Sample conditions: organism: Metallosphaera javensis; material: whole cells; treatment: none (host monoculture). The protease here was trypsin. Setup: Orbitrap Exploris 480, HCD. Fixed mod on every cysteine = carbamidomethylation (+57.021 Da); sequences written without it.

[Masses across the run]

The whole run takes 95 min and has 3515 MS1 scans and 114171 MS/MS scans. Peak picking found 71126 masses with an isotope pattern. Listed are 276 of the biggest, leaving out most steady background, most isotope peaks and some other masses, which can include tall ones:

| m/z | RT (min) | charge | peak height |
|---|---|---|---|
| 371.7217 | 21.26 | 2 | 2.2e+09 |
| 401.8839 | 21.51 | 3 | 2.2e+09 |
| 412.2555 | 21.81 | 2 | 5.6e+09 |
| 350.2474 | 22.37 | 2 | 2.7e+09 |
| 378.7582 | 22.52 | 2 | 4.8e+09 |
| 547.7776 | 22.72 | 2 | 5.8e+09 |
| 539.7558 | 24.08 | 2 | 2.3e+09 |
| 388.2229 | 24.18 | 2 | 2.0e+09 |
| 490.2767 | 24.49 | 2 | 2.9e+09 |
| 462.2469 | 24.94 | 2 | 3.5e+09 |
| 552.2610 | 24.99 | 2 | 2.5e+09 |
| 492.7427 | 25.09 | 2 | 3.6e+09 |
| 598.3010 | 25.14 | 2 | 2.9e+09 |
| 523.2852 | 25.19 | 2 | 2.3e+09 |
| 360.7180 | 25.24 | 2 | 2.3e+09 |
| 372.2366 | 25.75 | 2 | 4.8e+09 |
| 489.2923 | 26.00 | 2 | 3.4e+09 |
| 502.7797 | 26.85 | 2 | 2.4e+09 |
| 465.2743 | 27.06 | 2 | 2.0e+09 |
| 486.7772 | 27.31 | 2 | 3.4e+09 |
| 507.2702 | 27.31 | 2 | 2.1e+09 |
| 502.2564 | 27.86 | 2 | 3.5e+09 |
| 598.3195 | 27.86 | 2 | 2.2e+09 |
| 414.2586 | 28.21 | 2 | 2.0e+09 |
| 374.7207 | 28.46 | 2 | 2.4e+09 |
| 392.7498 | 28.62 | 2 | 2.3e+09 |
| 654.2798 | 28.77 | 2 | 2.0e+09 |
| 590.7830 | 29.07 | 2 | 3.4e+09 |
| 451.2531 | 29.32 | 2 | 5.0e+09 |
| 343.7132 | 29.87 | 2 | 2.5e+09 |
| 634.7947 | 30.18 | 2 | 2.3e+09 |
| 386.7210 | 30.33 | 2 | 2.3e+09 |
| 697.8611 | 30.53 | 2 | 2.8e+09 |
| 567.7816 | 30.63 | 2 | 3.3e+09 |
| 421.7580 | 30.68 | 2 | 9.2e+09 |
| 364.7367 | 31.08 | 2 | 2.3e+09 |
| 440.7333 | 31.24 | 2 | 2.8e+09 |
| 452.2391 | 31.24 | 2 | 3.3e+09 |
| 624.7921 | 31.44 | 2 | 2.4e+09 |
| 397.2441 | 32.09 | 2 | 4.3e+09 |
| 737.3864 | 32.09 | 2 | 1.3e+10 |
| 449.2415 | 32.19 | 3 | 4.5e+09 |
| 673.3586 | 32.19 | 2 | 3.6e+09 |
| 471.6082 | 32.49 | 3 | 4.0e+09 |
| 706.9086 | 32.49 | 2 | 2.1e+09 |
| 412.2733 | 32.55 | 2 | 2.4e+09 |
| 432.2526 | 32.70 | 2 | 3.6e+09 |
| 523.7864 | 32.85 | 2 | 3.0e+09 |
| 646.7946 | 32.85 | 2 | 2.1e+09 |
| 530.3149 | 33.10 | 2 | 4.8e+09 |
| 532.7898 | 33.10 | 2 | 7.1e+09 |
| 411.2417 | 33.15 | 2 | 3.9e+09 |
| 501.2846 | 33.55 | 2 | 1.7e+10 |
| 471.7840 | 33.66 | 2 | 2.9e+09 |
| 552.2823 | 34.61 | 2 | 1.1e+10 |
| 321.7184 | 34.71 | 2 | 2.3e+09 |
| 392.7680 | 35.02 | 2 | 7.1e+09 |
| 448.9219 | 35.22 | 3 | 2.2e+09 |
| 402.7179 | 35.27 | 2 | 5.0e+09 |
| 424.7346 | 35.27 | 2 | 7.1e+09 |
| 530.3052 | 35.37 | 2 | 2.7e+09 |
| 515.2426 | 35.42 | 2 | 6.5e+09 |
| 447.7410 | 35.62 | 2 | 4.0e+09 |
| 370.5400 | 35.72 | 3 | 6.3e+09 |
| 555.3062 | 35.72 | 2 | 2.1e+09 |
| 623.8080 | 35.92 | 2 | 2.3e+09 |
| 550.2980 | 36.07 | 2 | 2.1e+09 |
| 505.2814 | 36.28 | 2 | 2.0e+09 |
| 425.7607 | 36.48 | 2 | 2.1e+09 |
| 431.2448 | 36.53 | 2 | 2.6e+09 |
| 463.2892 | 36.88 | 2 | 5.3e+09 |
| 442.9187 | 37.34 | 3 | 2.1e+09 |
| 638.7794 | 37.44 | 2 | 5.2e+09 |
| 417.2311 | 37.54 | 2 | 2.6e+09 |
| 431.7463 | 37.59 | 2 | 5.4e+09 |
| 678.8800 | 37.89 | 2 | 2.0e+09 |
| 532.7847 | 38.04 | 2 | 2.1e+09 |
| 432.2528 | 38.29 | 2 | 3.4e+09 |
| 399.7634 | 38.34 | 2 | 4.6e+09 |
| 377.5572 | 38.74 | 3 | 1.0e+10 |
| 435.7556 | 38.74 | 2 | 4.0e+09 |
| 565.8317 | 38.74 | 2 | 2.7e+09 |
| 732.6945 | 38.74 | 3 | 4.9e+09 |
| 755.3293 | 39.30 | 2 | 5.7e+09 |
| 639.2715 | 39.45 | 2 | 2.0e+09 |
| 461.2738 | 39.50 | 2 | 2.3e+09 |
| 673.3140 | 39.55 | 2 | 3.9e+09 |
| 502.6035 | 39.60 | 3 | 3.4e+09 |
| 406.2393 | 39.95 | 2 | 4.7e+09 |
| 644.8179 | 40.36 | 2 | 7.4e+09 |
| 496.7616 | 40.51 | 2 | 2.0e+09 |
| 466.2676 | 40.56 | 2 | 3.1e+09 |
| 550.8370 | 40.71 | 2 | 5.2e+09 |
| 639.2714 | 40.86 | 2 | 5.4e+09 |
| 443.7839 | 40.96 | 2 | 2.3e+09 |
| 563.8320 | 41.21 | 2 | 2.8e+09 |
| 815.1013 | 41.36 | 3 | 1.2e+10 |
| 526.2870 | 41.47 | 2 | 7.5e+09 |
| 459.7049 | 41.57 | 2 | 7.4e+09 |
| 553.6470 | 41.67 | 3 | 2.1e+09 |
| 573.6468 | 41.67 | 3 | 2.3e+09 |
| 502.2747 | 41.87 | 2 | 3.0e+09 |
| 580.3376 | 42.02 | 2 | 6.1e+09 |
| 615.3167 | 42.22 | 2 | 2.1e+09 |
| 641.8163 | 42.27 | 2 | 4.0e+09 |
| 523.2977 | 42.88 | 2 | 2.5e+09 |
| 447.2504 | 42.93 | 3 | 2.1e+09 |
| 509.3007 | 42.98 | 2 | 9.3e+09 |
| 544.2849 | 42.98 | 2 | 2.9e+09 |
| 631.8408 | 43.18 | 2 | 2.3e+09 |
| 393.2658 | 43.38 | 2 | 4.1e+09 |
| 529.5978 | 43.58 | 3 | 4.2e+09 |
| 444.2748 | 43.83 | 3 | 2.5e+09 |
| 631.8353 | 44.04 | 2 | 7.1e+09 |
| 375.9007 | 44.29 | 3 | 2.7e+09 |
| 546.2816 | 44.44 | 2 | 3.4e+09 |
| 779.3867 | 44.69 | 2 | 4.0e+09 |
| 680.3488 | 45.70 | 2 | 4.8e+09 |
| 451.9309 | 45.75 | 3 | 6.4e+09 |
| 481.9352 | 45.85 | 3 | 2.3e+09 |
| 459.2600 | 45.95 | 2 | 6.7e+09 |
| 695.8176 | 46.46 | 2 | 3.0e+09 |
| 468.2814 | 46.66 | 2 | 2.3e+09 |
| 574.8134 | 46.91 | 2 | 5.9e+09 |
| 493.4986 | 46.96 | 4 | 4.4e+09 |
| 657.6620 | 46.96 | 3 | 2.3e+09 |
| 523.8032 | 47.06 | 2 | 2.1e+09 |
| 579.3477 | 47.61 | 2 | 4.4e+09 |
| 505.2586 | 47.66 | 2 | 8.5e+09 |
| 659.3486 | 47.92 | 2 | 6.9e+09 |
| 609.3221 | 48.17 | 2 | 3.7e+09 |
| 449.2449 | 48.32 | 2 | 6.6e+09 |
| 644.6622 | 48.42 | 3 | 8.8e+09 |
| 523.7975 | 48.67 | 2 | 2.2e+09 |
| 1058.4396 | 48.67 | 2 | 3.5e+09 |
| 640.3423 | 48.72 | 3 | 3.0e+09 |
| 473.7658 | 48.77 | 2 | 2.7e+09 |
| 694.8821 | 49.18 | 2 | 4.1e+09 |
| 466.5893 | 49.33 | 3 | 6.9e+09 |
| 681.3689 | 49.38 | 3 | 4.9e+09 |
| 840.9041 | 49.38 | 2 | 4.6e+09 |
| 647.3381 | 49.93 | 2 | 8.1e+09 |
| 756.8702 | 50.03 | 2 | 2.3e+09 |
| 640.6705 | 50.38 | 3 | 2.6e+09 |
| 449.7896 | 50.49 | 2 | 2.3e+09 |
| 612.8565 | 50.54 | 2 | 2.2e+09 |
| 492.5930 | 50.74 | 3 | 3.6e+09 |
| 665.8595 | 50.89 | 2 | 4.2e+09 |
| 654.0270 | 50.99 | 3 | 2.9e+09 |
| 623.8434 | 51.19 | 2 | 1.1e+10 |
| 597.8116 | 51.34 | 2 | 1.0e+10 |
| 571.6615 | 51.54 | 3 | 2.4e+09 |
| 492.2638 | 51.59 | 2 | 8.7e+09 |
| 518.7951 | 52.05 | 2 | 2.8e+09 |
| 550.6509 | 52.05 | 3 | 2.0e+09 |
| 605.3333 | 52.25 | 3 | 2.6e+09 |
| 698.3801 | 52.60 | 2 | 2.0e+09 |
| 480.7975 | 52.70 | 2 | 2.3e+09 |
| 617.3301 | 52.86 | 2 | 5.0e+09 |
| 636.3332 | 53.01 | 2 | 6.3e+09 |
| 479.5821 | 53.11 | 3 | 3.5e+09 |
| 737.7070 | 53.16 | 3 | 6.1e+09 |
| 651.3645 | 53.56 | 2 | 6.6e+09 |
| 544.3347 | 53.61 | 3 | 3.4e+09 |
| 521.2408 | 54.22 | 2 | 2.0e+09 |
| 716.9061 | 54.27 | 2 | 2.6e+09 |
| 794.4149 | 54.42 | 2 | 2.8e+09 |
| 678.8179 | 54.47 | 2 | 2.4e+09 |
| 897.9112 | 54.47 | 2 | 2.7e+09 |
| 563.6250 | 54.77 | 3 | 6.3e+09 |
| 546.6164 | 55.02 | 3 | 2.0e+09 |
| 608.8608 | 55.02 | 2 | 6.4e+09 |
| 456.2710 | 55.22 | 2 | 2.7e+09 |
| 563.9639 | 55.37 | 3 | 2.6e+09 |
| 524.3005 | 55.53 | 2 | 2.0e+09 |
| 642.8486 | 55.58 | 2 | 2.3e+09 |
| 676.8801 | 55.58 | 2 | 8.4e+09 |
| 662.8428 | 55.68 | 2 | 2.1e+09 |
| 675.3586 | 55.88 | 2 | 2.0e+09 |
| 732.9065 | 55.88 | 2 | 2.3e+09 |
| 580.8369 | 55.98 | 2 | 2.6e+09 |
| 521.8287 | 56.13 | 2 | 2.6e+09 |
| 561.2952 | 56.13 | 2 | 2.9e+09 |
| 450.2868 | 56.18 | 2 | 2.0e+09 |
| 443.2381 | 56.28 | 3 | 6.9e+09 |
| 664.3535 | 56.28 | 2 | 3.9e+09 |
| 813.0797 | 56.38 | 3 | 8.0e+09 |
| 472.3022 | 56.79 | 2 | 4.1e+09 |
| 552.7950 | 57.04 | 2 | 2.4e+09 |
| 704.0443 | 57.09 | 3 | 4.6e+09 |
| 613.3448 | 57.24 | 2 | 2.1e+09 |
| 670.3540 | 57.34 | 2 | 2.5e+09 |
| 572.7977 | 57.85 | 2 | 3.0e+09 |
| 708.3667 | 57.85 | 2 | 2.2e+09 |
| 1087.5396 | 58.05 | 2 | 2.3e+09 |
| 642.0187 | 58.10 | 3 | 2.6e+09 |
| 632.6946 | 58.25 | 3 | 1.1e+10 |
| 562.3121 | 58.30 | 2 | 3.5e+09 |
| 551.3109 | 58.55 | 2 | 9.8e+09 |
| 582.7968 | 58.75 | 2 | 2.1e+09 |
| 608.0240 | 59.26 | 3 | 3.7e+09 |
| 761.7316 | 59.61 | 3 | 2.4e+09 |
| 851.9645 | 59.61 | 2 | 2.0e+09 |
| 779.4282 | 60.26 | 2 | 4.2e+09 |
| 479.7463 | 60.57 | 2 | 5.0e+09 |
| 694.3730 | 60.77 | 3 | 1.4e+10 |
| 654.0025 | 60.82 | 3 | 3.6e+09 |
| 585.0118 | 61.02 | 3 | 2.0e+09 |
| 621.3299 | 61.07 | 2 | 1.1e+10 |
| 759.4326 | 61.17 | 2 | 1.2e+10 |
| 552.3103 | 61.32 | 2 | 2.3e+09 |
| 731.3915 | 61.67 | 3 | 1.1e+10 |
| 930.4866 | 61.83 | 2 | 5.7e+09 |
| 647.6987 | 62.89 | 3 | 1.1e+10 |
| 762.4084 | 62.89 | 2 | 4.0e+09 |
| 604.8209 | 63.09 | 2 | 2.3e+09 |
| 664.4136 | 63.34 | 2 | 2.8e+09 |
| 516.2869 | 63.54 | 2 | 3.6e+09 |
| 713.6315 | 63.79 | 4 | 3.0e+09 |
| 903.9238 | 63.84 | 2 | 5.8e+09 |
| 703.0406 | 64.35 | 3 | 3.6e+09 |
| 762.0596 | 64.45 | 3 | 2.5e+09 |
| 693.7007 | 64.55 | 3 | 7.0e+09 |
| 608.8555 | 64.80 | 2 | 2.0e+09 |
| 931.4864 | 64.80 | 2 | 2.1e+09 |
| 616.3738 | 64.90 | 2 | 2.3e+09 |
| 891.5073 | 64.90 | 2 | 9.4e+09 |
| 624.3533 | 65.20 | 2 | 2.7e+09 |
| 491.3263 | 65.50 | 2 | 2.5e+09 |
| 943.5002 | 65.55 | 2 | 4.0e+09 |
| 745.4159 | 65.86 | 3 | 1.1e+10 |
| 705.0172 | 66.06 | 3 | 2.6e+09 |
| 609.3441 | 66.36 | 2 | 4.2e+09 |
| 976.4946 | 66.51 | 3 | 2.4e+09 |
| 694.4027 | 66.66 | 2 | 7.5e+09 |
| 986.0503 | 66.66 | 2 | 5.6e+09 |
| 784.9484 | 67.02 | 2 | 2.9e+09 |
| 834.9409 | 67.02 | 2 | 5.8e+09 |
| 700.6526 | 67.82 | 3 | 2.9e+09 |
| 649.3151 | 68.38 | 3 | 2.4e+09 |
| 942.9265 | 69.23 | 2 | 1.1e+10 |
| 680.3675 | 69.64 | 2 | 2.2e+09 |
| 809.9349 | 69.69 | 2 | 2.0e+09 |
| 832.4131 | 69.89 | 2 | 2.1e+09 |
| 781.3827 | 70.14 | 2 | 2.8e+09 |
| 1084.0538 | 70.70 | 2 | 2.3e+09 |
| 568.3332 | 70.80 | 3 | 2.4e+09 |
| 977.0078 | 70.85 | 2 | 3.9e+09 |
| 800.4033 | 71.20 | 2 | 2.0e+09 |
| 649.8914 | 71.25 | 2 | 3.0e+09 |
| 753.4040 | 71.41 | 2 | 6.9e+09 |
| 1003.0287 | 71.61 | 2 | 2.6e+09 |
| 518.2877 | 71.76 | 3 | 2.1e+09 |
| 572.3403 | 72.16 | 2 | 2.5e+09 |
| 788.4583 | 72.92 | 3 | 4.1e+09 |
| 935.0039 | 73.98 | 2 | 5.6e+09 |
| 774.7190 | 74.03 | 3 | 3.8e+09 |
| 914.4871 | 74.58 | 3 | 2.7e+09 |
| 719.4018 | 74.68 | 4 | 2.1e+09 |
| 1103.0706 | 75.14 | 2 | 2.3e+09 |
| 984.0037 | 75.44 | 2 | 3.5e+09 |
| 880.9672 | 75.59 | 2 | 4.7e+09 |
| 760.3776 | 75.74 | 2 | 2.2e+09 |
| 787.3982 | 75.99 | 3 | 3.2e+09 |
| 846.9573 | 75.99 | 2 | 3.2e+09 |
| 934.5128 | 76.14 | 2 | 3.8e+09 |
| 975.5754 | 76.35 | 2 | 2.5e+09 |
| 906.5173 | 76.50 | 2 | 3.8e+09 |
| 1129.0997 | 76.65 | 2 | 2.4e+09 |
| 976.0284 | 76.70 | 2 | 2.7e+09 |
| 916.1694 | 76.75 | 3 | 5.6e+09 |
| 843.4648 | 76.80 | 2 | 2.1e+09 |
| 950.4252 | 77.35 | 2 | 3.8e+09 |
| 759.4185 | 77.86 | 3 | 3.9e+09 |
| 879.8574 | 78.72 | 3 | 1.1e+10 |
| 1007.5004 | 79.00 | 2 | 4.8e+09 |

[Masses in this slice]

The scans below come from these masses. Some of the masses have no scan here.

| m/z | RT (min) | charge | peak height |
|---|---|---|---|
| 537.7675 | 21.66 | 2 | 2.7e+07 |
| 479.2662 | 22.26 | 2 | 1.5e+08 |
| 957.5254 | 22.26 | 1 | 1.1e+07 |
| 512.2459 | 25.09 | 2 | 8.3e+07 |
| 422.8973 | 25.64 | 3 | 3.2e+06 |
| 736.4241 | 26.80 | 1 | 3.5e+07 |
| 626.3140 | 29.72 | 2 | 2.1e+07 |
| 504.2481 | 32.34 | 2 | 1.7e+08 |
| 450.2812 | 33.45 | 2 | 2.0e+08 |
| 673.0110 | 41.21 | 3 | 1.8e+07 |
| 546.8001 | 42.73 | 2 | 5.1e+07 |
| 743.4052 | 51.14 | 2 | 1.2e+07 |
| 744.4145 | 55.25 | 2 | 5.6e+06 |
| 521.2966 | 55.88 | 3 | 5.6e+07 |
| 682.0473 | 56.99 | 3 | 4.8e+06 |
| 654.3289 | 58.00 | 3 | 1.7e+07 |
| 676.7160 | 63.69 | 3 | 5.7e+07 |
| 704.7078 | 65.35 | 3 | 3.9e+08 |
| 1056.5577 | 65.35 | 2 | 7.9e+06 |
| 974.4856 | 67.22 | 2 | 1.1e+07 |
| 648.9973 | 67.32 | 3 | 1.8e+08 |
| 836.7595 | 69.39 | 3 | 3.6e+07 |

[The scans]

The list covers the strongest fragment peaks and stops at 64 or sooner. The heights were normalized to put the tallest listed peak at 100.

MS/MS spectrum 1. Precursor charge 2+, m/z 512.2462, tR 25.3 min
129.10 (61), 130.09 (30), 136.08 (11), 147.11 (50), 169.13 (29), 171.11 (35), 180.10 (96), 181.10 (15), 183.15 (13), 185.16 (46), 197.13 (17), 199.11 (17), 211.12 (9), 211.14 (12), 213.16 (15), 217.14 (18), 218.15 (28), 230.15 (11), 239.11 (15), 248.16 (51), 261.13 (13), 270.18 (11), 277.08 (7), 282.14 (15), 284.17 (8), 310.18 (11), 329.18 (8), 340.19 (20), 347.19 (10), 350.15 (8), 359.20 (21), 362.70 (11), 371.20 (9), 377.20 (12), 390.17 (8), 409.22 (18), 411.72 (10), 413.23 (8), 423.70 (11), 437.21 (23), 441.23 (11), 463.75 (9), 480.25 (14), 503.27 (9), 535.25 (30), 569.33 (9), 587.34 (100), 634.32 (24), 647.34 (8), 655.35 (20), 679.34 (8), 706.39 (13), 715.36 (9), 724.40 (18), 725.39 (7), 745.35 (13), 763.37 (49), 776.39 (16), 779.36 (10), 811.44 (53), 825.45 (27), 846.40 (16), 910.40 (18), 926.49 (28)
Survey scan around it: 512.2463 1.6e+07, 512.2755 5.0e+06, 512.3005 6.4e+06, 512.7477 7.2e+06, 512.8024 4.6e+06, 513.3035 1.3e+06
Peptide matches:
* LM[Oxidation]EVGMEAK (0.99)
Peak labels:
y1-H2O 129.10
y1-NH3 130.09
y1 147.11
b2-CH4SO 197.13
y2 218.15
b2 261.13
y3-H2O 329.18
y3 347.19
b3 390.17
parent-CH4SO²⁺ 480.25
y5 535.25
y6 634.32
y7-H2O 745.35
y7 763.37
y8-CH4SO 846.40
y8 910.40
Another precursor seems to contribute: VLGVGNISHK [z=2] - b2 213.16, b3 270.18, y2 284.17, y3 371.20, y6 655.35, y8 811.44

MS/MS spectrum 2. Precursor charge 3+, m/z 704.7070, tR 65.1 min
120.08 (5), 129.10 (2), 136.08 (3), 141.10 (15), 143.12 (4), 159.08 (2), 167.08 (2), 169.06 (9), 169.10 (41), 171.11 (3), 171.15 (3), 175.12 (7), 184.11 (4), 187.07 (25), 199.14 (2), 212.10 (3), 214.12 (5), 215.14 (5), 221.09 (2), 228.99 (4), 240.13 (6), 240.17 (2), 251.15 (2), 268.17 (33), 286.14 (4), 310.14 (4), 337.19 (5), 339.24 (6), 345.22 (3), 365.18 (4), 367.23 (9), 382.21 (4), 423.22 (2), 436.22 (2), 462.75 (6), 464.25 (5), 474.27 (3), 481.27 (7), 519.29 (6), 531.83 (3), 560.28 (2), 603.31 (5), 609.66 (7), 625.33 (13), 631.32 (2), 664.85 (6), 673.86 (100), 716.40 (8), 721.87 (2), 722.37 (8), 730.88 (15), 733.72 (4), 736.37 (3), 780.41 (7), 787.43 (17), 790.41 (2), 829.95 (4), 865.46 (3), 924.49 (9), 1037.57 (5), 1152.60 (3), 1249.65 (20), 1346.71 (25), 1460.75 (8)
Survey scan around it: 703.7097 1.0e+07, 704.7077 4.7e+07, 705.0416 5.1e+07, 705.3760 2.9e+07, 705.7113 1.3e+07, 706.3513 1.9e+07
Peptide matches:
* EGVPAVVNPPDLHAIEEAVR (0.99)
Peak labels:
int PA-CO 141.10
int AV-CO 143.12
a2 159.08
b2-H2O 169.06
int PA 169.10
int AV 171.11
int VV-CO 171.15
y1 175.12
int NP-CO 184.11
b2 187.07
int VV 199.14
int NP 212.10
int VN 214.12
int LH 251.15
int VPA 268.17
b3 286.14
int PPD 310.14
y3 345.22
b4-H2O 365.18
int VPAV 367.23
int PPDL 423.22
b5-H2O 436.22
y8²⁺ 462.75
y4 474.27
int PAVVN 481.27
y9²⁺ 519.29
int PPDLH 560.28
y5 603.31
y17³⁺ 609.66
y11²⁺ 625.33
int PPDLHA 631.32
y12-H2O²⁺ 664.85
y12²⁺ 673.86
y6 716.40
y13-H2O²⁺ 721.87
y13-NH3²⁺ 722.37
y13²⁺ 730.88
y14²⁺ 780.41
y7 787.43
y15²⁺ 829.95
y16²⁺ 865.46
y8 924.49
y9 1037.57
y10 1152.60
y11 1249.65
y12 1346.71
y13 1460.75

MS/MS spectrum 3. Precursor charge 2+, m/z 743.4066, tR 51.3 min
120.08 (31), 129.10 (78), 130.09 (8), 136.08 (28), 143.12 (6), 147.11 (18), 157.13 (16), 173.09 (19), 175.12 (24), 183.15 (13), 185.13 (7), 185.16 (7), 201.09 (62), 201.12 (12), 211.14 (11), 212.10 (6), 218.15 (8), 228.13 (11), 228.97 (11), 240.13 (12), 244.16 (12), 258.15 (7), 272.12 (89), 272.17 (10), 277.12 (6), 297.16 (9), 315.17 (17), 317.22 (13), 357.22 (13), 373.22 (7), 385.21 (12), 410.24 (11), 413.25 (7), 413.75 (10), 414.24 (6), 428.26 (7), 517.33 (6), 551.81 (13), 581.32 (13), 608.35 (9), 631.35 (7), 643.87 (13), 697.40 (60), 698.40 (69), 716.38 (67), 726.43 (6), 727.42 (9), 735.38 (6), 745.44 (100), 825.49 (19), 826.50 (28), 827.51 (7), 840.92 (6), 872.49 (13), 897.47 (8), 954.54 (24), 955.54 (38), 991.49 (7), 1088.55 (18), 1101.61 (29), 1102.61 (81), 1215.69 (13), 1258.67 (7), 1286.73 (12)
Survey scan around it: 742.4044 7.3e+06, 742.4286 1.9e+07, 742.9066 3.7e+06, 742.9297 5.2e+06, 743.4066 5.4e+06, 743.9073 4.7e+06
Peptide matches:
* AEAIFEKPNITPR (0.99)
Peak labels:
F immonium 120.08
a2 173.09
y1 175.12
b2 201.09
b3 272.12
y2 272.17
a4 357.22
y3 373.22
b4 385.21
y7²⁺ 413.25
y6 697.40
y7 825.49
y8 954.54
y9 1101.61

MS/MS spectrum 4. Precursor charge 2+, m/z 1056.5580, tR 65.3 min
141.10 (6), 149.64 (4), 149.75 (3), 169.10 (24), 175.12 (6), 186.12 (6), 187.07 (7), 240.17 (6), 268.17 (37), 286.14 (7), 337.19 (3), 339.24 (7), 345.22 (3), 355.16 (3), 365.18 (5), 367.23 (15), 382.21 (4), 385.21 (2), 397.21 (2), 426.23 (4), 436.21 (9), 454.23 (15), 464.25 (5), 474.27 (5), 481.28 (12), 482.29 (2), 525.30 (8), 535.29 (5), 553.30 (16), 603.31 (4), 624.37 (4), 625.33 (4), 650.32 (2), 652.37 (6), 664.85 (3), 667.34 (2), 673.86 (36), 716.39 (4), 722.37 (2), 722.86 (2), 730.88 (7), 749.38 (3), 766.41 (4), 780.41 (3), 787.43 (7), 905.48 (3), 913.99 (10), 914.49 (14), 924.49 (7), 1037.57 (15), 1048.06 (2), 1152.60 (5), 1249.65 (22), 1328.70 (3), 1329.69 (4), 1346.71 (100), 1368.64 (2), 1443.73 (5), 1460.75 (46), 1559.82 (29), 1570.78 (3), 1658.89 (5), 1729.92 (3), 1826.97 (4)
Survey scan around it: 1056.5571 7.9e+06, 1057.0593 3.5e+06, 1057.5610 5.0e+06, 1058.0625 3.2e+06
Same neutral mass as scan 2, in a different charge state and at about the same time. The peaks in common include that scan's y10, y11, y11²⁺, y12, y12²⁺, y13, y13²⁺ and y14²⁺.
Peptide matches:
* EGVPAVVNPPDLHAIEEAVR (0.99)
Peak labels:
int PA-CO 141.10
int PA 169.10
y1 175.12
b2 187.07
int VPA 268.17
b3 286.14
y3 345.22
b4-H2O 365.18
int VPAV 367.23
a5 426.23
b5 454.23
y4 474.27
int PAVVN 481.28
a6 525.30
b6-H2O 535.29
b6 553.30
y5 603.31
a7 624.37
y11²⁺ 625.33
b7 652.37
y12-H2O²⁺ 664.85
y12²⁺ 673.86
y6 716.39
y13²⁺ 730.88
b8-NH3 749.38
b8 766.41
y14²⁺ 780.41
y7 787.43
y17-NH3²⁺ 905.48
y17²⁺ 913.99
y17²⁺ isotope 914.49
y8 924.49
y9 1037.57
y10 1152.60
y11 1249.65
y12-H2O 1328.70
y12-NH3 1329.69
y12 1346.71
y13-NH3 1443.73
y13 1460.75
y14 1559.82
y15 1658.89
y16 1729.92
y17 1826.97

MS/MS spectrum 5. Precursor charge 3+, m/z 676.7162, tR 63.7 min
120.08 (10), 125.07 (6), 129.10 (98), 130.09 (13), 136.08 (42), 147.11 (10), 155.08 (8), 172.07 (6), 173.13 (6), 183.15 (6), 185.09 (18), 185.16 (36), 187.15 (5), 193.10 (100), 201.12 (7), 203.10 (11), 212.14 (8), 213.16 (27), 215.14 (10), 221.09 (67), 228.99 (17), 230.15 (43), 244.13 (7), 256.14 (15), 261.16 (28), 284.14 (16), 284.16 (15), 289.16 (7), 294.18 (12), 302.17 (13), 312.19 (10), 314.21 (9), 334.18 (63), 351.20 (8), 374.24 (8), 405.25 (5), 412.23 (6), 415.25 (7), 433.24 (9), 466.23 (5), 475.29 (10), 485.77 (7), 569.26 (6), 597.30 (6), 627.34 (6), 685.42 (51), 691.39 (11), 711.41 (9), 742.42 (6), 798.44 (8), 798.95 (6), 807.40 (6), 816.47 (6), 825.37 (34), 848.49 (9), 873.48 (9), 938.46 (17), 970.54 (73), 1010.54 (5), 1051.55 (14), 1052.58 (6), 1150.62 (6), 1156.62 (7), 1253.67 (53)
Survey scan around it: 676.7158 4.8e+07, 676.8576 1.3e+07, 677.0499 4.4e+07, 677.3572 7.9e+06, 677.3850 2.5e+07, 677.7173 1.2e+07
Peptide matches:
* GYLVITKPWPGMPLTINK (0.99)
Peak labels:
y1-H2O 129.10
y1-NH3 130.09
Y immonium 136.08
y1 147.11
int PG 155.08
int LV-CO 185.16
int IT-CO 187.15
a2 193.10
int TK-H2O 212.14
int LV 213.16
int IT 215.14
b2 221.09
int TK 230.15
y2-NH3 244.13
int PW-CO 256.14
y2 261.16
int PW 284.14
int PLT-H2O 294.18
int PLT 312.19
int VIT 314.21
b3 334.18
y3 374.24
a4 405.25
int KPW 412.23
b4 433.24
y4 475.29
y9²⁺ 485.77
int PGMPLT 597.30
y11²⁺ 627.34
y6 685.42
y12²⁺ 691.39
y7 816.47
y8 873.48
y9 970.54
y10 1156.62
y11 1253.67

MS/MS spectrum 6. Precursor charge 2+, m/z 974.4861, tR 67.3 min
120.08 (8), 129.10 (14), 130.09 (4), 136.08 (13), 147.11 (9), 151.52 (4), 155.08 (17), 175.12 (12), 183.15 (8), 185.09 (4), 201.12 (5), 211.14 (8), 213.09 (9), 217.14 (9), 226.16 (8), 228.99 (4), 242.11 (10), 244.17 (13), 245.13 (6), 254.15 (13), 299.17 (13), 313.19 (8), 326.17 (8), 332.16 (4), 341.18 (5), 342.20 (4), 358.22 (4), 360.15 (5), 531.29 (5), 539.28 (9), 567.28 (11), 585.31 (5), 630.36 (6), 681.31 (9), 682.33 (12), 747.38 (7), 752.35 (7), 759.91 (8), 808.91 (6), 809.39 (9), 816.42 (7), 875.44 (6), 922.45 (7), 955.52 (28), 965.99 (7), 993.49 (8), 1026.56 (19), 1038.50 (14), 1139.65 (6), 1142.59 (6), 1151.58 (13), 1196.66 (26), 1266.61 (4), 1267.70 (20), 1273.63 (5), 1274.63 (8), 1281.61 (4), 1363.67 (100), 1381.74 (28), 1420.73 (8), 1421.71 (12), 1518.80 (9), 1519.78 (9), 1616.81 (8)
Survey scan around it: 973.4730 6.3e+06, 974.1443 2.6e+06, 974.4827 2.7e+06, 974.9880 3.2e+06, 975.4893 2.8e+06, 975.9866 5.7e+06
Peptide matches:
* LSDPLFM[Oxidation]ANYFKEDIK via the M+1 peak (0.40)
Peak labels:
F immonium 120.08
y1-H2O 129.10
y1-NH3 130.09
Y immonium 136.08
y1 147.11
b2 201.12
y13²⁺ 816.42
y10 1274.63

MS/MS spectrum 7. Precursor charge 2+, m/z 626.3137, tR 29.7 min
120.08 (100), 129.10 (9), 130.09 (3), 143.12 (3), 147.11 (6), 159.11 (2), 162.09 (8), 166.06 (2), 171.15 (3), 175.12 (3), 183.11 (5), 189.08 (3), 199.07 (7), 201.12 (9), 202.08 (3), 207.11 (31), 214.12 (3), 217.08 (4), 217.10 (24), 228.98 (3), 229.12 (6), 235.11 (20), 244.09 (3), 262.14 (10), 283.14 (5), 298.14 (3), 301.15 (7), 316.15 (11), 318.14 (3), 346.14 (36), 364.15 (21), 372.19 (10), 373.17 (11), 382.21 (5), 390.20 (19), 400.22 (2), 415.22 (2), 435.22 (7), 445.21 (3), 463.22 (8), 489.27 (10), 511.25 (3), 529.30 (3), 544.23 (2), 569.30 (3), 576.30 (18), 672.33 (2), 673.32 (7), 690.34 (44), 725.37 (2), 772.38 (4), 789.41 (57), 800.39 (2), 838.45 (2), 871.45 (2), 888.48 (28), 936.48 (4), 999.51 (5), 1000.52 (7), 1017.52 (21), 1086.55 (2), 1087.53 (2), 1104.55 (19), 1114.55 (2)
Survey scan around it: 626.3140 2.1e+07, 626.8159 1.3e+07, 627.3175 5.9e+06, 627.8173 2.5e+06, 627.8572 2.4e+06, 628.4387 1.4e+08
Peptide matches:
* FSEVVNSVQDK (0.99)
Peak labels:
F immonium 120.08
y1-H2O 129.10
y1-NH3 130.09
y1 147.11
int EV-CO 201.12
int NS 202.08
a2 207.11
int VN 214.12
int EV 229.12
b2 235.11
int QD 244.09
y2 262.14
int VNS-H2O 283.14
int SEV-H2O 298.14
int VNS 301.15
int SEV 316.15
b3-H2O 346.14
b3 364.15
y3-H2O 372.19
y3-NH3 373.17
y3 390.20
int VVNS 400.22
int SEVV 415.22
a4 435.22
b4-H2O 445.21
b4 463.22
y4 489.27
y5 576.30
y6-H2O 672.33
y6-NH3 673.32
y6 690.34
y7-NH3 772.38
y7 789.41
y8-NH3 871.45
y8 888.48
y9-H2O 999.51
y9 1017.52
y10-H2O 1086.55
y10-NH3 1087.53
y10 1104.55

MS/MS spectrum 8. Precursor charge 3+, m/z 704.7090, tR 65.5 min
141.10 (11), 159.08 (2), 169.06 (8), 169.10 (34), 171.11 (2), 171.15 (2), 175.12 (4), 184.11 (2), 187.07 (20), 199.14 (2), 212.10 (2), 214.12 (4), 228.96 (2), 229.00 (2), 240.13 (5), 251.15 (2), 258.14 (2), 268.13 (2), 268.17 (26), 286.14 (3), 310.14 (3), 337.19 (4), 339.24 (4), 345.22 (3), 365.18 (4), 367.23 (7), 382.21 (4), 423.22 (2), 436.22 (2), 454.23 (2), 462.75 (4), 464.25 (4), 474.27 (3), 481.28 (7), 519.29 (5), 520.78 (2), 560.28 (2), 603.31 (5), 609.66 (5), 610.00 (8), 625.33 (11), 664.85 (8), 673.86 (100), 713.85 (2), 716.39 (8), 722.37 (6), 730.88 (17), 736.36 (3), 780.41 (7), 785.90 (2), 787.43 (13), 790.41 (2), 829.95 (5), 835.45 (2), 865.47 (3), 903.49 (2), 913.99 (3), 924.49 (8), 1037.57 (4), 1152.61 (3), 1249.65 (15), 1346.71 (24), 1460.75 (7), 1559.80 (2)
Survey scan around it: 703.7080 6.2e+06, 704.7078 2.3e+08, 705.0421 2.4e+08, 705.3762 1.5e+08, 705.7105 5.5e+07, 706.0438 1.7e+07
The same neutral mass as scan 4, in a different charge state and at about the same time. Recurring here: that scan's y11²⁺, y12, y12²⁺, y13, y13²⁺, y14, y14²⁺ and y17²⁺.
Peptide matches:
* EGVPAVVNPPDLHAIEEAVR (0.99)
Peak labels:
int PA-CO 141.10
a2 159.08
b2-H2O 169.06
int PA 169.10
int AV 171.11
int VV-CO 171.15
y1 175.12
int NP-CO 184.11
b2 187.07
int VV 199.14
int NP 212.10
int VN 214.12
int LH 251.15
a3 258.14
b3-H2O 268.13
int VPA 268.17
b3 286.14
int PPD 310.14
y3 345.22
b4-H2O 365.18
int VPAV 367.23
int PPDL 423.22
b5-H2O 436.22
b5 454.23
y8²⁺ 462.75
y4 474.27
int PAVVN 481.28
y9²⁺ 519.29
int PPDLH 560.28
y5 603.31
y17³⁺ 609.66
y17³⁺ isotope 610.00
y11²⁺ 625.33
y12-H2O²⁺ 664.85
y12²⁺ 673.86
y6 716.39
y13-NH3²⁺ 722.37
y13²⁺ 730.88
y14²⁺ 780.41
y7 787.43
y15²⁺ 829.95
y16²⁺ 865.47
y17²⁺ 913.99
y8 924.49
y9 1037.57
y10 1152.61
y11 1249.65
y12 1346.71
y13 1460.75
y14 1559.80

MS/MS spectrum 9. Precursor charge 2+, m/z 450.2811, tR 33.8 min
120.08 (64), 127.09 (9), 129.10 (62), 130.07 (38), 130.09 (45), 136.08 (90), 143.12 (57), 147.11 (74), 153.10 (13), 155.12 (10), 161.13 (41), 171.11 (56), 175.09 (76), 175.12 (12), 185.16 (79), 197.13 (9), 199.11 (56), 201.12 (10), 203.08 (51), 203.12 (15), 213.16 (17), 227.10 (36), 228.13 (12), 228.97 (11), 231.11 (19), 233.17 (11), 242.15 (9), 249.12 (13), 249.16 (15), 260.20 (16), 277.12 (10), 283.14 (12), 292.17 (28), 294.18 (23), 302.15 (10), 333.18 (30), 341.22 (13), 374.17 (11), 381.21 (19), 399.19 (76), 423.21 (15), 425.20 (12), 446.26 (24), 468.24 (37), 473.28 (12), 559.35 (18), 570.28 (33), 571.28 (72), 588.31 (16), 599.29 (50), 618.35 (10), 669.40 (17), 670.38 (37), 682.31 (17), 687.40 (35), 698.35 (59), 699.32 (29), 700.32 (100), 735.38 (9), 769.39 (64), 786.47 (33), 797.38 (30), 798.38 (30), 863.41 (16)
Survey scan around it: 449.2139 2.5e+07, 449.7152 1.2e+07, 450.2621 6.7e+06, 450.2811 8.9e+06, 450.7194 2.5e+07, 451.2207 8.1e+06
Peptide matches:
* IVQLIGEK (0.99)
Peak labels:
y1-H2O 129.10
y1-NH3 130.09
y1 147.11
a2 185.16
b2 213.16
y3 333.18
b3 341.22
y4 446.26
y5 559.35
y6-H2O 669.40
y6-NH3 670.38
y6 687.40
y7 786.47

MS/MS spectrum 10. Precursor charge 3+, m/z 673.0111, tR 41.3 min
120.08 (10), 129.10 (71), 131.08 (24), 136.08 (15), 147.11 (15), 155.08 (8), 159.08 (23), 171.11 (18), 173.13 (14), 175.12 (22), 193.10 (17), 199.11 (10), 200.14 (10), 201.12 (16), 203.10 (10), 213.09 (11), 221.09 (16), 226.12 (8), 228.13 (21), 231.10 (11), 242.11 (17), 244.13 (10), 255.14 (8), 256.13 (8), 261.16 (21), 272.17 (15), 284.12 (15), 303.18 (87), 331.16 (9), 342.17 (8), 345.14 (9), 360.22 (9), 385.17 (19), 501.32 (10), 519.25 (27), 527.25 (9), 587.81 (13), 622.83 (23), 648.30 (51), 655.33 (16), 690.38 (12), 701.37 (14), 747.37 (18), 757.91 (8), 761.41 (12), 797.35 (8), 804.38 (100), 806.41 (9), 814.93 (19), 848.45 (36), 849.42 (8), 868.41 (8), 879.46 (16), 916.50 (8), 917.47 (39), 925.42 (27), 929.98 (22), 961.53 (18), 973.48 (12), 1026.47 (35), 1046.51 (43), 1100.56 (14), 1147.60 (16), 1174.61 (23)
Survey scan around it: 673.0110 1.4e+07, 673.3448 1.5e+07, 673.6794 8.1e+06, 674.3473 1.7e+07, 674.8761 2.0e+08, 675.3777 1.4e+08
Peptide matches:
* ASTENLNLKEIGVETDQR (0.99)
Peak labels:
a2 131.08
b2 159.08
int IG 171.11
y1 175.12
int NL-CO 200.14
int TE-CO 203.10
int TE-H2O 213.09
int NL 228.13
int TE 231.10
b3-H2O 242.11
y2 303.18
int TEN 345.14
y4 519.25
y10²⁺ 587.81
y5 648.30
y12²⁺ 701.37
y6 747.37
y13²⁺ 757.91
y7 804.38
y14²⁺ 814.93
b16-NH3²⁺ 849.42
y15²⁺ 879.46
y8 917.47
y16²⁺ 929.98
y9 1046.51
b10 1100.56
y10 1174.61

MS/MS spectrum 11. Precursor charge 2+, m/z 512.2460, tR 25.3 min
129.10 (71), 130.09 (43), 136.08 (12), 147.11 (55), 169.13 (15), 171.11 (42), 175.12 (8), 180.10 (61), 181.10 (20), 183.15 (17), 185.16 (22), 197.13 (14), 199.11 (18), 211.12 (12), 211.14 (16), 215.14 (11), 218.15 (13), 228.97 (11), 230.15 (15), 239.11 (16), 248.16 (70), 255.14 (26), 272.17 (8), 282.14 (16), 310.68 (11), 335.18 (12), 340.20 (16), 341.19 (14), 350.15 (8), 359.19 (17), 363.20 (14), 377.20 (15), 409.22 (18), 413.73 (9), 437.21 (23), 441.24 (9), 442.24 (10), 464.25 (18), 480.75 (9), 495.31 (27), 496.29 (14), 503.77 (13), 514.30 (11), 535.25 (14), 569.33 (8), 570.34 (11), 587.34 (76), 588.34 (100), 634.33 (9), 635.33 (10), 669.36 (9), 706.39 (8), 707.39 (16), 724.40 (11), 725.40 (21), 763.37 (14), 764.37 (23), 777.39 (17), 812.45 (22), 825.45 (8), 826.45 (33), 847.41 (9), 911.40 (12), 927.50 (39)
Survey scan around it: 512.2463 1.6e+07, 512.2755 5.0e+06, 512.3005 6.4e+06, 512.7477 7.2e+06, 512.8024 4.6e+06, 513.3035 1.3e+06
The same precursor as scan 1 and at about the same time. The peaks in common include that scan's y1, y2, y5, y6 and y7.
Peptide matches:
* LM[Oxidation]EVGMEAK (0.90)
Peak labels:
y1-H2O 129.10
y1-NH3 130.09
y1 147.11
b2-CH4SO 197.13
y2 218.15
y5 535.25
y6 634.33
y7 763.37

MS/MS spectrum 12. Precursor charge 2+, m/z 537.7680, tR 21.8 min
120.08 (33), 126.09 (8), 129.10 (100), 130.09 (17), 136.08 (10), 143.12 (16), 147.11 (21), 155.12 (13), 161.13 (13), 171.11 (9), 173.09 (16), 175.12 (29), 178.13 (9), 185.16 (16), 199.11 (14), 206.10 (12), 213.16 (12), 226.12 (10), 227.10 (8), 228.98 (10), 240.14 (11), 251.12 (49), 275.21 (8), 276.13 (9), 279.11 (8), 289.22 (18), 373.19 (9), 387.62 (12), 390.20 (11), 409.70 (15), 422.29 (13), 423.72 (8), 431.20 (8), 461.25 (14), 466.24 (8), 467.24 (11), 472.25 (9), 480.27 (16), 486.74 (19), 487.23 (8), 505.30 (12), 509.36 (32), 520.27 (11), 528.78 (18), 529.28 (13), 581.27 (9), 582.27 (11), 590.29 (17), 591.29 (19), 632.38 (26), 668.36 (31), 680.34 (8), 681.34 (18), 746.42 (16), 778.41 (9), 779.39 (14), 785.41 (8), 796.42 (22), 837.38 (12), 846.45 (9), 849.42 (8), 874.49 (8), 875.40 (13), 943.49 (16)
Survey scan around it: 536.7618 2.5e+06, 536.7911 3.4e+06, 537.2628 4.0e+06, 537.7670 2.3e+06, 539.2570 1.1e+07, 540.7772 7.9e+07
Peptide matches:
* MFQYTDK[Methyl]K (0.80)
* MFQYTD[Methyl]KK (0.10)
The site of the modification is ambiguous.
Peak labels (first sequence):
F immonium 120.08
y1-H2O 129.10
y1-NH3 130.09
Y immonium 136.08
y1 147.11
a2 251.12
b2 279.11
y2 289.22
y6-NH3²⁺ 390.20
y7²⁺ 472.25
y4 505.30
y5 668.36
y6-H2O 778.41
y6-NH3 779.39
y6 796.42
y7 943.49

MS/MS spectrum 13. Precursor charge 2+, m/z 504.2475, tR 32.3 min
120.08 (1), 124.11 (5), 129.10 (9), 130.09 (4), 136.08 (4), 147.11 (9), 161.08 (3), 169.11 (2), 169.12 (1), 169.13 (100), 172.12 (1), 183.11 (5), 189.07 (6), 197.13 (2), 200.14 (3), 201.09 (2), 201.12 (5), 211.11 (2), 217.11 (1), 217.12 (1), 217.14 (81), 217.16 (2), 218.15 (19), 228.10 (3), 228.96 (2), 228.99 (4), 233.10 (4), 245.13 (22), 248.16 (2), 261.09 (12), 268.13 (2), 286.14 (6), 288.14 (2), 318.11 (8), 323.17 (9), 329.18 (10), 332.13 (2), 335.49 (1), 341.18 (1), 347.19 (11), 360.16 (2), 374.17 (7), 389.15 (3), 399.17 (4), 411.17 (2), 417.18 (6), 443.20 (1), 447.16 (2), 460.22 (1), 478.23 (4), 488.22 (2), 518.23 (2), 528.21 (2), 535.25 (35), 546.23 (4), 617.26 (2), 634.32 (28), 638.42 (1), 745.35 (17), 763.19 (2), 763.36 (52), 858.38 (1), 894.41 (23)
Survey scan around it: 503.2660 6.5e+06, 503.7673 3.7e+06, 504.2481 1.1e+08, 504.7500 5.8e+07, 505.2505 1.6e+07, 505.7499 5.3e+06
Against scan 11, this peptide measures about 16.00 Da lighter. Recurring here: scan 11's y1, y2, y5, y6 and y7.
Peptide matches:
* LMEVGMEAK (0.99)
Peak labels:
y1-H2O 129.10
y1-NH3 130.09
y1 147.11
int GM-CO 161.08
int GM 189.07
y2-H2O 200.14
int EA 201.09
y2-NH3 201.12
a2 217.14
y2 218.15
int ME-CO 233.10
b2 245.13
int ME 261.09
y5²⁺ 268.13
int EVG 286.14
int VGM 288.14
int GME 318.11
y3-H2O 329.18
int MEA 332.13
y3 347.19
b3 374.17
int GMEA 389.15
y4-H2O 460.22
y4 478.23
y5-NH3 518.23
y5 535.25
y6 634.32
y7-H2O 745.35
y7 763.36
y8 894.41

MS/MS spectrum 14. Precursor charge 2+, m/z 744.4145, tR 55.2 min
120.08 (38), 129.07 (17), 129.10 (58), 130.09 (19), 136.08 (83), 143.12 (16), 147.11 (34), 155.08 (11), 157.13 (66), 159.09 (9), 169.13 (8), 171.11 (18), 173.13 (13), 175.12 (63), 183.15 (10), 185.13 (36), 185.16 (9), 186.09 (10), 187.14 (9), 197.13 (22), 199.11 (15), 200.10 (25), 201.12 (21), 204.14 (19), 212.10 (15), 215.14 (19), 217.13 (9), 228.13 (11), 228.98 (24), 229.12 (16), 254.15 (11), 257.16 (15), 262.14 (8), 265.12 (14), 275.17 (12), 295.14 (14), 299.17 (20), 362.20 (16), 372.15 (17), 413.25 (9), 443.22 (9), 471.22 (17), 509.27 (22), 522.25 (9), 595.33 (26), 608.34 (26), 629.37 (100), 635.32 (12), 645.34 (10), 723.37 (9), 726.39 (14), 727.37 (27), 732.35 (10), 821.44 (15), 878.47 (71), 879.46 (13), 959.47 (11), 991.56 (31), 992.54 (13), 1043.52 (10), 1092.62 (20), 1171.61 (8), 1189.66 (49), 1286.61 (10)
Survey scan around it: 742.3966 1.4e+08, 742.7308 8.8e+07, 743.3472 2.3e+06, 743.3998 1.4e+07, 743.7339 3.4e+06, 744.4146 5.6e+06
Peptide matches:
* AINPTLGNVVFGSAK (0.98)
Peak labels:
F immonium 120.08
y1-H2O 129.10
y1-NH3 130.09
y1 147.11
a2 157.13
b2 185.13
y2-NH3 201.12
b3 299.17
y4 362.20
y5 509.27
y12²⁺ 595.33
y6 608.34
y8 821.44
y9 878.47
y10 991.56
y11 1092.62
y12 1189.66

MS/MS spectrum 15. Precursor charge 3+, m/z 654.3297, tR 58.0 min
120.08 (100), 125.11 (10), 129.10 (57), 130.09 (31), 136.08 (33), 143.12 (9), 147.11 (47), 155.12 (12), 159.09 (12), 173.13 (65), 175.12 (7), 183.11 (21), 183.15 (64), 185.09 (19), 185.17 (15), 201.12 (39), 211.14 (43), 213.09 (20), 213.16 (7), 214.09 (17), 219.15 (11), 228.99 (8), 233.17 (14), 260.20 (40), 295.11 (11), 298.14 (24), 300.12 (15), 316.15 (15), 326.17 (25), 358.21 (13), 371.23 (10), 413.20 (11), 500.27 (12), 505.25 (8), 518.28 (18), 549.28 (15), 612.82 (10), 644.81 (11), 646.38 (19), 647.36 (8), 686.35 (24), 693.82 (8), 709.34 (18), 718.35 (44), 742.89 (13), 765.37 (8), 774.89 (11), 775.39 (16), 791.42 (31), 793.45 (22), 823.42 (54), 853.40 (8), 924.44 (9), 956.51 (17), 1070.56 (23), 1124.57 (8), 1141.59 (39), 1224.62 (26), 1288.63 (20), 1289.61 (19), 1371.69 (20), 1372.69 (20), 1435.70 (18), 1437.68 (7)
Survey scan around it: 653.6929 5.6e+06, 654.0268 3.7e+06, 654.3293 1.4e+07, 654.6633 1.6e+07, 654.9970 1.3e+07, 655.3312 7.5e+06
Peptide matches: unassigned

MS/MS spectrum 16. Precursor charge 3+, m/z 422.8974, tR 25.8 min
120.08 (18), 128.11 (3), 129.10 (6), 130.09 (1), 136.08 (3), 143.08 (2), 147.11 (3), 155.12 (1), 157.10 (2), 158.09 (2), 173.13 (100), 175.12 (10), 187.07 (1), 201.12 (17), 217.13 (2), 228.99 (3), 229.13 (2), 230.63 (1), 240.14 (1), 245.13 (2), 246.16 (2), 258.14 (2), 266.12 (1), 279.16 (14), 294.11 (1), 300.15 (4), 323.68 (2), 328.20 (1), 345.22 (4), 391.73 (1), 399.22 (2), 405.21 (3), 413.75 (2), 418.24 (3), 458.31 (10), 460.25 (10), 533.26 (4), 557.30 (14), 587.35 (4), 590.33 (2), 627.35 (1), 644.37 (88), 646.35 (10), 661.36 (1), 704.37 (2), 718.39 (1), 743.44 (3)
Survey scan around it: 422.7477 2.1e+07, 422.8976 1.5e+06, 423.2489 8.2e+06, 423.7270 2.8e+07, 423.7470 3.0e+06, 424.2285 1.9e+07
Peptide matches: unassigned
A peptide near this m/z would explain some peaks: TVGEIVAR [z=2] - y1 175.12, b2 201.12, y2 246.16, b3 258.14, y3 345.22, y4 458.31, y5 587.35, y6 644.37, y7 743.44

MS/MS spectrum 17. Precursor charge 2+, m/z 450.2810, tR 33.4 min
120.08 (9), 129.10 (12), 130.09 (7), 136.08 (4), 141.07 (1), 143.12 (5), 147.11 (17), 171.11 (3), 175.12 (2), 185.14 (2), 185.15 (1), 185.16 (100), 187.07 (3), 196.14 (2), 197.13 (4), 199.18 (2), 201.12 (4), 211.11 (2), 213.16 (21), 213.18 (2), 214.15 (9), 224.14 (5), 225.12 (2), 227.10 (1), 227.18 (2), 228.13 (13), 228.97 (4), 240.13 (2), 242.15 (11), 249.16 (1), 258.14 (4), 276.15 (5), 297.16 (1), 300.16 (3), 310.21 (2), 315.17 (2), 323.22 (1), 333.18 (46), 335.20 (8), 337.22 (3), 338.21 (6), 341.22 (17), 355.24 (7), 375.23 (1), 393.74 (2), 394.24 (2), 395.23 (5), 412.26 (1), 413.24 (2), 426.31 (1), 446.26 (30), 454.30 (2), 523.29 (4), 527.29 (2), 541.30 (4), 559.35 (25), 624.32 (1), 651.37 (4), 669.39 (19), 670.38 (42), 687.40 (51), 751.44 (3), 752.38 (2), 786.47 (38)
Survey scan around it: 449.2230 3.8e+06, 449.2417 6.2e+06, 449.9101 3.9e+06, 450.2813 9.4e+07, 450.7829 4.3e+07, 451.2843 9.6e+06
Same precursor as scan 9 and at about the same time. Shared peaks include scan 9's b2, b3, y1, y3, y4, y5, y6 and y7.
Peptide matches:
* IVQLIGEK (0.99)
Peak labels:
y1-H2O 129.10
y1-NH3 130.09
int IG-CO 143.12
y1 147.11
int IG 171.11
a2 185.16
int GE 187.07
int LI-CO 199.18
b2 213.16
int QL-CO 214.15
int LI 227.18
int VQ 228.13
int QL 242.15
y2-H2O 258.14
y2 276.15
int IGE 300.16
y3-H2O 315.17
y3 333.18
y6-H2O²⁺ 335.20
b3 341.22
int QLI 355.24
y7²⁺ 393.74
int LIGE 413.24
a4 426.31
y4 446.26
b4 454.30
y5 559.35
y6-H2O 669.39
y6-NH3 670.38
y6 687.40
y7 786.47

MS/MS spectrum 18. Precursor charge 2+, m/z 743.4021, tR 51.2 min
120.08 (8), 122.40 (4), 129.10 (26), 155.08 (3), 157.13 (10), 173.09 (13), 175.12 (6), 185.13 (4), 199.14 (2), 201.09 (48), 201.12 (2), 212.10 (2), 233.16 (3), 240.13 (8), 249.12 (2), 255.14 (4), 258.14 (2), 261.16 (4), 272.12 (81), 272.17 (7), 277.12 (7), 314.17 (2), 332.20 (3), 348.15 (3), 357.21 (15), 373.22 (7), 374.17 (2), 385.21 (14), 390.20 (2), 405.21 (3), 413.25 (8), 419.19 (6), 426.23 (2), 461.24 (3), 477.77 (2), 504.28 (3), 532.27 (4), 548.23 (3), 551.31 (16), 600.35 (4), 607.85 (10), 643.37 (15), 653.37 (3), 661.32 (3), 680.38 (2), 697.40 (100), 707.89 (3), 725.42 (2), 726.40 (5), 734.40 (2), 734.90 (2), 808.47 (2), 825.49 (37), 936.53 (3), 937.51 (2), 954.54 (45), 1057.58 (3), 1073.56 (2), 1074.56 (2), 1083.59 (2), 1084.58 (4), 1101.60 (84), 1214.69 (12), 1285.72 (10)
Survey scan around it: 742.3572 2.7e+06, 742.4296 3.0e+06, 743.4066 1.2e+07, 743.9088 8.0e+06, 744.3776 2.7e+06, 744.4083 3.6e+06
Same precursor as scan 3 and at about the same time. Recurring here: scan 3's y1, y2, y3, y6, y7, y7²⁺, y8 and y9.
Peptide matches:
* AEAIFEKPNITPR (0.90)
Peak labels:
F immonium 120.08
int AI-CO 157.13
a2 173.09
y1 175.12
int AI 185.13
b2 201.09
int PN 212.10
int IF-CO 233.16
int EK-H2O 240.13
int FE-CO 249.12
y2-NH3 255.14
int EK 258.14
int IF 261.16
b3 272.12
y2 272.17
int FE 277.12
int EAI 314.17
int AIF 332.20
a4 357.21
y3 373.22
b4 385.21
int IFE 390.20
int FEK 405.21
y7²⁺ 413.25
int PNIT 426.23
int EAIF 461.24
y8²⁺ 477.77
a5 504.28
b5 532.27
y9²⁺ 551.31
y5 600.35
y10²⁺ 607.85
y11²⁺ 643.37
b6 661.32
y6-NH3 680.38
y6 697.40
y12²⁺ 707.89
parent-H2O²⁺ 734.40
parent-NH3²⁺ 734.90
y7-NH3 808.47
y7 825.49
y8-H2O 936.53
y8-NH3 937.51
y8 954.54
y9-H2O 1083.59
y9-NH3 1084.58
y9 1101.60
y10 1214.69
y11 1285.72

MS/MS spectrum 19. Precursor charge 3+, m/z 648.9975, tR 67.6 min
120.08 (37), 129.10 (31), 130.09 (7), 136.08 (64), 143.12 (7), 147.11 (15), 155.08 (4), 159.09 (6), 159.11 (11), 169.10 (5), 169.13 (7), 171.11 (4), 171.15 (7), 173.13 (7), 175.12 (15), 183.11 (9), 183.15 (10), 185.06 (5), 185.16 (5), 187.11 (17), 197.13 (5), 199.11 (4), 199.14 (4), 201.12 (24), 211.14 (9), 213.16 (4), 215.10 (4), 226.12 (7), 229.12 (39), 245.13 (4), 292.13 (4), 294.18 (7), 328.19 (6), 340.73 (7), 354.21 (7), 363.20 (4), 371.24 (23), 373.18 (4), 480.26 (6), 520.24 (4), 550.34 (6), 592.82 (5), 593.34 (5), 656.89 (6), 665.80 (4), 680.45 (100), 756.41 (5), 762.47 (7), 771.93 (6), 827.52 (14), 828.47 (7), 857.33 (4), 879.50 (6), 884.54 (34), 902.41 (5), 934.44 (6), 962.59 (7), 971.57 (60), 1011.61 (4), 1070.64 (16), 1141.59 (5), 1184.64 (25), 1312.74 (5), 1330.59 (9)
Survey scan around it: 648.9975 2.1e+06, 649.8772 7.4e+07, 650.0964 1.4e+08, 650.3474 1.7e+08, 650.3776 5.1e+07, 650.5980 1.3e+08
Peptide matches:
* LSDPLFMANYFK[Methyl]EDIK (0.20)
* LSDPLFMANYFKED[Methyl]IK (0.10)
* LSDPLFMANYFKE[Methyl]DIK (0.05)
The site of the modification is ambiguous.
Peak labels (first sequence):
F immonium 120.08
y1-H2O 129.10
y1-NH3 130.09
Y immonium 136.08
y1 147.11
a2 173.13
b2-H2O 183.11
b2 201.12
y9 1141.59

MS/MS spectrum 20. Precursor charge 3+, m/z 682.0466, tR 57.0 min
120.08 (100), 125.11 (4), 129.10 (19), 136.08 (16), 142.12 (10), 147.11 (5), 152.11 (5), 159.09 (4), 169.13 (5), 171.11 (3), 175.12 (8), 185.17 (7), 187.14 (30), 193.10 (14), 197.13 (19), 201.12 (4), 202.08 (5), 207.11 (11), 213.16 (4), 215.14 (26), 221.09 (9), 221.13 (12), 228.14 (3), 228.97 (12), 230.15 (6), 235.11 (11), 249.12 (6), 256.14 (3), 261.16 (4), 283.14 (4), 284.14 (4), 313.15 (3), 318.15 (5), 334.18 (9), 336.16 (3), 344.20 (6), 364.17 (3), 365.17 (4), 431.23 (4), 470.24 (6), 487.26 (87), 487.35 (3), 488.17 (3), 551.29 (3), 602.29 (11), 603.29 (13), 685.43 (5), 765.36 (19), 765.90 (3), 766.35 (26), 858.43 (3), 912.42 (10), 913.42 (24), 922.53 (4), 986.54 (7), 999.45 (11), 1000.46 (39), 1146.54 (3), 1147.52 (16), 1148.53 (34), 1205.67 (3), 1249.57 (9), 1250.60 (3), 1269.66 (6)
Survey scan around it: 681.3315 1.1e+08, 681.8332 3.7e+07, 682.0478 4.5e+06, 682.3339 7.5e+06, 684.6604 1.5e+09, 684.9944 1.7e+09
Relative to scan 5, the neutral mass is about 15.99 Da heavier. The peaks in common include that scan's b2, b3, y1, y2 and y6. Moved by the same mass: scan 5's y9 to 986.54, y11 to 1269.66.
Peptide matches:
* GYLVITKPWPGM[Oxidation]PLTINK (0.90)
Peak labels:
y1-H2O 129.10
Y immonium 136.08
y1 147.11
W immonium 159.09
a2 193.10
b2 221.09
y2 261.16
b3 334.18
y6 685.43
y9-CH4SO 922.53
y9 986.54
y11-CH4SO 1205.67
y11 1269.66
Another precursor seems to contribute: LTFSFYDPNTR [z=2] - y1 175.12, b2 215.14, y4 487.26, y5 602.29, y6 765.36, y7 912.42

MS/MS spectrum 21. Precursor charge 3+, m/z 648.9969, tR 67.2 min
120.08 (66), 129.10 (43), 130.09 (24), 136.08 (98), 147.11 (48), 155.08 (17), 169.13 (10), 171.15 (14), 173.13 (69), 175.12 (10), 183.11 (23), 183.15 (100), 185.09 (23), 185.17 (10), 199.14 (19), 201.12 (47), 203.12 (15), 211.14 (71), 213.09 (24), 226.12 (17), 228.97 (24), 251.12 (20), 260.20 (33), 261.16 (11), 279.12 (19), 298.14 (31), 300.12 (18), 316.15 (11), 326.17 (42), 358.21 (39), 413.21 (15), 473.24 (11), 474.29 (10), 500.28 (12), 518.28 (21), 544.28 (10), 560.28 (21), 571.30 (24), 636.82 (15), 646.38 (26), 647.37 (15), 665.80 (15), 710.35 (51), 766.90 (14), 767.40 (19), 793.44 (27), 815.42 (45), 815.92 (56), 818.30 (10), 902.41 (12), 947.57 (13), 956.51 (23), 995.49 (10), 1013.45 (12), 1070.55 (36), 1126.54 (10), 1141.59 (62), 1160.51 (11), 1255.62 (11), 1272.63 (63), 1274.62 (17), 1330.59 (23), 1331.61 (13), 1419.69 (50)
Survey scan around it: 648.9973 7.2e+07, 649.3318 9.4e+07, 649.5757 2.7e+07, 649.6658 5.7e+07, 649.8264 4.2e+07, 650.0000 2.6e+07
Peptide matches: unidentified

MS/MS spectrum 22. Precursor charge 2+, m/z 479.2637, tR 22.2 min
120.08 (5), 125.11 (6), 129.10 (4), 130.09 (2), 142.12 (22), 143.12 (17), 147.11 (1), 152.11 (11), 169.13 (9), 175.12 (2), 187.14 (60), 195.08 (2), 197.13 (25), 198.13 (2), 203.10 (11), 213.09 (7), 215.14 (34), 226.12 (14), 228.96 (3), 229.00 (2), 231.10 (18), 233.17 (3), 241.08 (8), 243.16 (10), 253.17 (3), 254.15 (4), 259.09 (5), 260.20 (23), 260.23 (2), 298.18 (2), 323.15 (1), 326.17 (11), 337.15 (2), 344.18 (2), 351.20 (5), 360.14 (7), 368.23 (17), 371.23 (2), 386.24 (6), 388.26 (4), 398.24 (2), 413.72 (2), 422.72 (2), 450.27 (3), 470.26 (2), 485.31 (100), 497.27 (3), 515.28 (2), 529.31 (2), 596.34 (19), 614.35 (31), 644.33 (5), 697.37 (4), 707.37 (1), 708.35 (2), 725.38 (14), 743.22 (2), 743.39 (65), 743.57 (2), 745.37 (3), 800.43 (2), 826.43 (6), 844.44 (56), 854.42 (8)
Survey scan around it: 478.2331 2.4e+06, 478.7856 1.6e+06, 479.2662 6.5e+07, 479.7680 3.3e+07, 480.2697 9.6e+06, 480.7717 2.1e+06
Peptide matches:
* LTEEPQK[Methyl]V (0.90)
Peak labels:
a2 187.14
b2-H2O 197.13
int TE-CO 203.10
int TE-H2O 213.09
b2 215.14
int PQ 226.12
int TE 231.10
int EE-H2O 241.08
y4²⁺ 243.16
int EE 259.09
y2 260.20
b3-H2O 326.17
b3 344.18
int TEE 360.14
int PQK[Methyl] 368.23
y3-NH3 371.23
y3 388.26
y7-H2O²⁺ 413.72
y7²⁺ 422.72
parent-H2O²⁺ 470.26
y4 485.31
int EPQK[Methyl] 497.27
y5-H2O 596.34
y5 614.35
y6-H2O 725.38
y6 743.39
y7-H2O 826.43
y7 844.44

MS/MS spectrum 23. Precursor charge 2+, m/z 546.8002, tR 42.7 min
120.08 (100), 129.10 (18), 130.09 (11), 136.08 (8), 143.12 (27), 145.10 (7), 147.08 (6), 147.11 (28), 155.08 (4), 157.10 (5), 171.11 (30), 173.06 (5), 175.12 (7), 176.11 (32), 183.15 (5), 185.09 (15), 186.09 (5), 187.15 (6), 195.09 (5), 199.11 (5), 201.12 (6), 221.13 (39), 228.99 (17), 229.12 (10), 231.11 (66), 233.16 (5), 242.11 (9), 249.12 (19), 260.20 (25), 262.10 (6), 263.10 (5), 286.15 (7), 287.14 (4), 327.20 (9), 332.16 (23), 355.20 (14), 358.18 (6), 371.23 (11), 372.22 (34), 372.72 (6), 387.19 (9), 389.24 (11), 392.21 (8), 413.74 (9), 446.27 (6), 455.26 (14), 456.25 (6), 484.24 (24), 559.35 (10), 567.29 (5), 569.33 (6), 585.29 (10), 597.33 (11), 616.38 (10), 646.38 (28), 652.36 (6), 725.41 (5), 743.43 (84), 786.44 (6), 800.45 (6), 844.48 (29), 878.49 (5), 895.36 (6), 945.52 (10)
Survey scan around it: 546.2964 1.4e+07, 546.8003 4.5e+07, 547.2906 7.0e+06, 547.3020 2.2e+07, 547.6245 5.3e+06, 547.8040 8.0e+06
Peptide matches:
* FTTPSGIEIK (0.99)
Peak labels:
F immonium 120.08
y1-H2O 129.10
y1-NH3 130.09
int GI-CO 143.12
y1 147.11
int PS-CO 157.10
int GI 171.11
int PS 185.09
int TP 199.11
a2 221.13
b2-H2O 231.11
int PSG 242.11
b2 249.12
y2 260.20
b3-H2O 332.16
int PSGI 355.20
y3-H2O 371.23
y7²⁺ 372.22
int TTPS 387.19
y3 389.24
y8-H2O²⁺ 413.74
int PSGIE 484.24
y5 559.35
int PSGIEI 597.33
y6 646.38
y7-H2O 725.41
y7 743.43
y8 844.48
y9 945.52

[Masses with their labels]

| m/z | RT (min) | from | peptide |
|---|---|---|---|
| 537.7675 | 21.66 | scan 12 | MFQYTDK[Methyl]K (site uncertain) |
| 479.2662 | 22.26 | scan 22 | LTEEPQK[Methyl]V |
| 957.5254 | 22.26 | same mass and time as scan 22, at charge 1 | LTEEPQK[Methyl]V |
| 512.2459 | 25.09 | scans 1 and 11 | LM[Oxidation]EVGMEAK |
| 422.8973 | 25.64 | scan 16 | unassigned |
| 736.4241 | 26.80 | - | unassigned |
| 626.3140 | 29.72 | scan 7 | FSEVVNSVQDK |
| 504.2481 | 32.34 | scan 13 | LMEVGMEAK |
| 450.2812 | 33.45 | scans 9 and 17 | IVQLIGEK |
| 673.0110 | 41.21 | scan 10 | ASTENLNLKEIGVETDQR |
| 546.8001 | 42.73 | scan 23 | FTTPSGIEIK |
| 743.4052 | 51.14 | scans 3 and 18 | AEAIFEKPNITPR |
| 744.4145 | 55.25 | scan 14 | AINPTLGNVVFGSAK |
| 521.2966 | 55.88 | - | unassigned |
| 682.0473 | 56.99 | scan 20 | GYLVITKPWPGM[Oxidation]PLTINK |
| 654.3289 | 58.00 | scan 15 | unassigned |
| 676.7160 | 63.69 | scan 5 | GYLVITKPWPGMPLTINK |
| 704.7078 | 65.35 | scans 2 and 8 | EGVPAVVNPPDLHAIEEAVR |
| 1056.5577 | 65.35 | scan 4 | EGVPAVVNPPDLHAIEEAVR |
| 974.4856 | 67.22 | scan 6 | LSDPLFM[Oxidation]ANYFKEDIK via the M+1 peak (only a guess) |
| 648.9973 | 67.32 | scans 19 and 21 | LSDPLFMANYFK[Methyl]EDIK (only a guess) |
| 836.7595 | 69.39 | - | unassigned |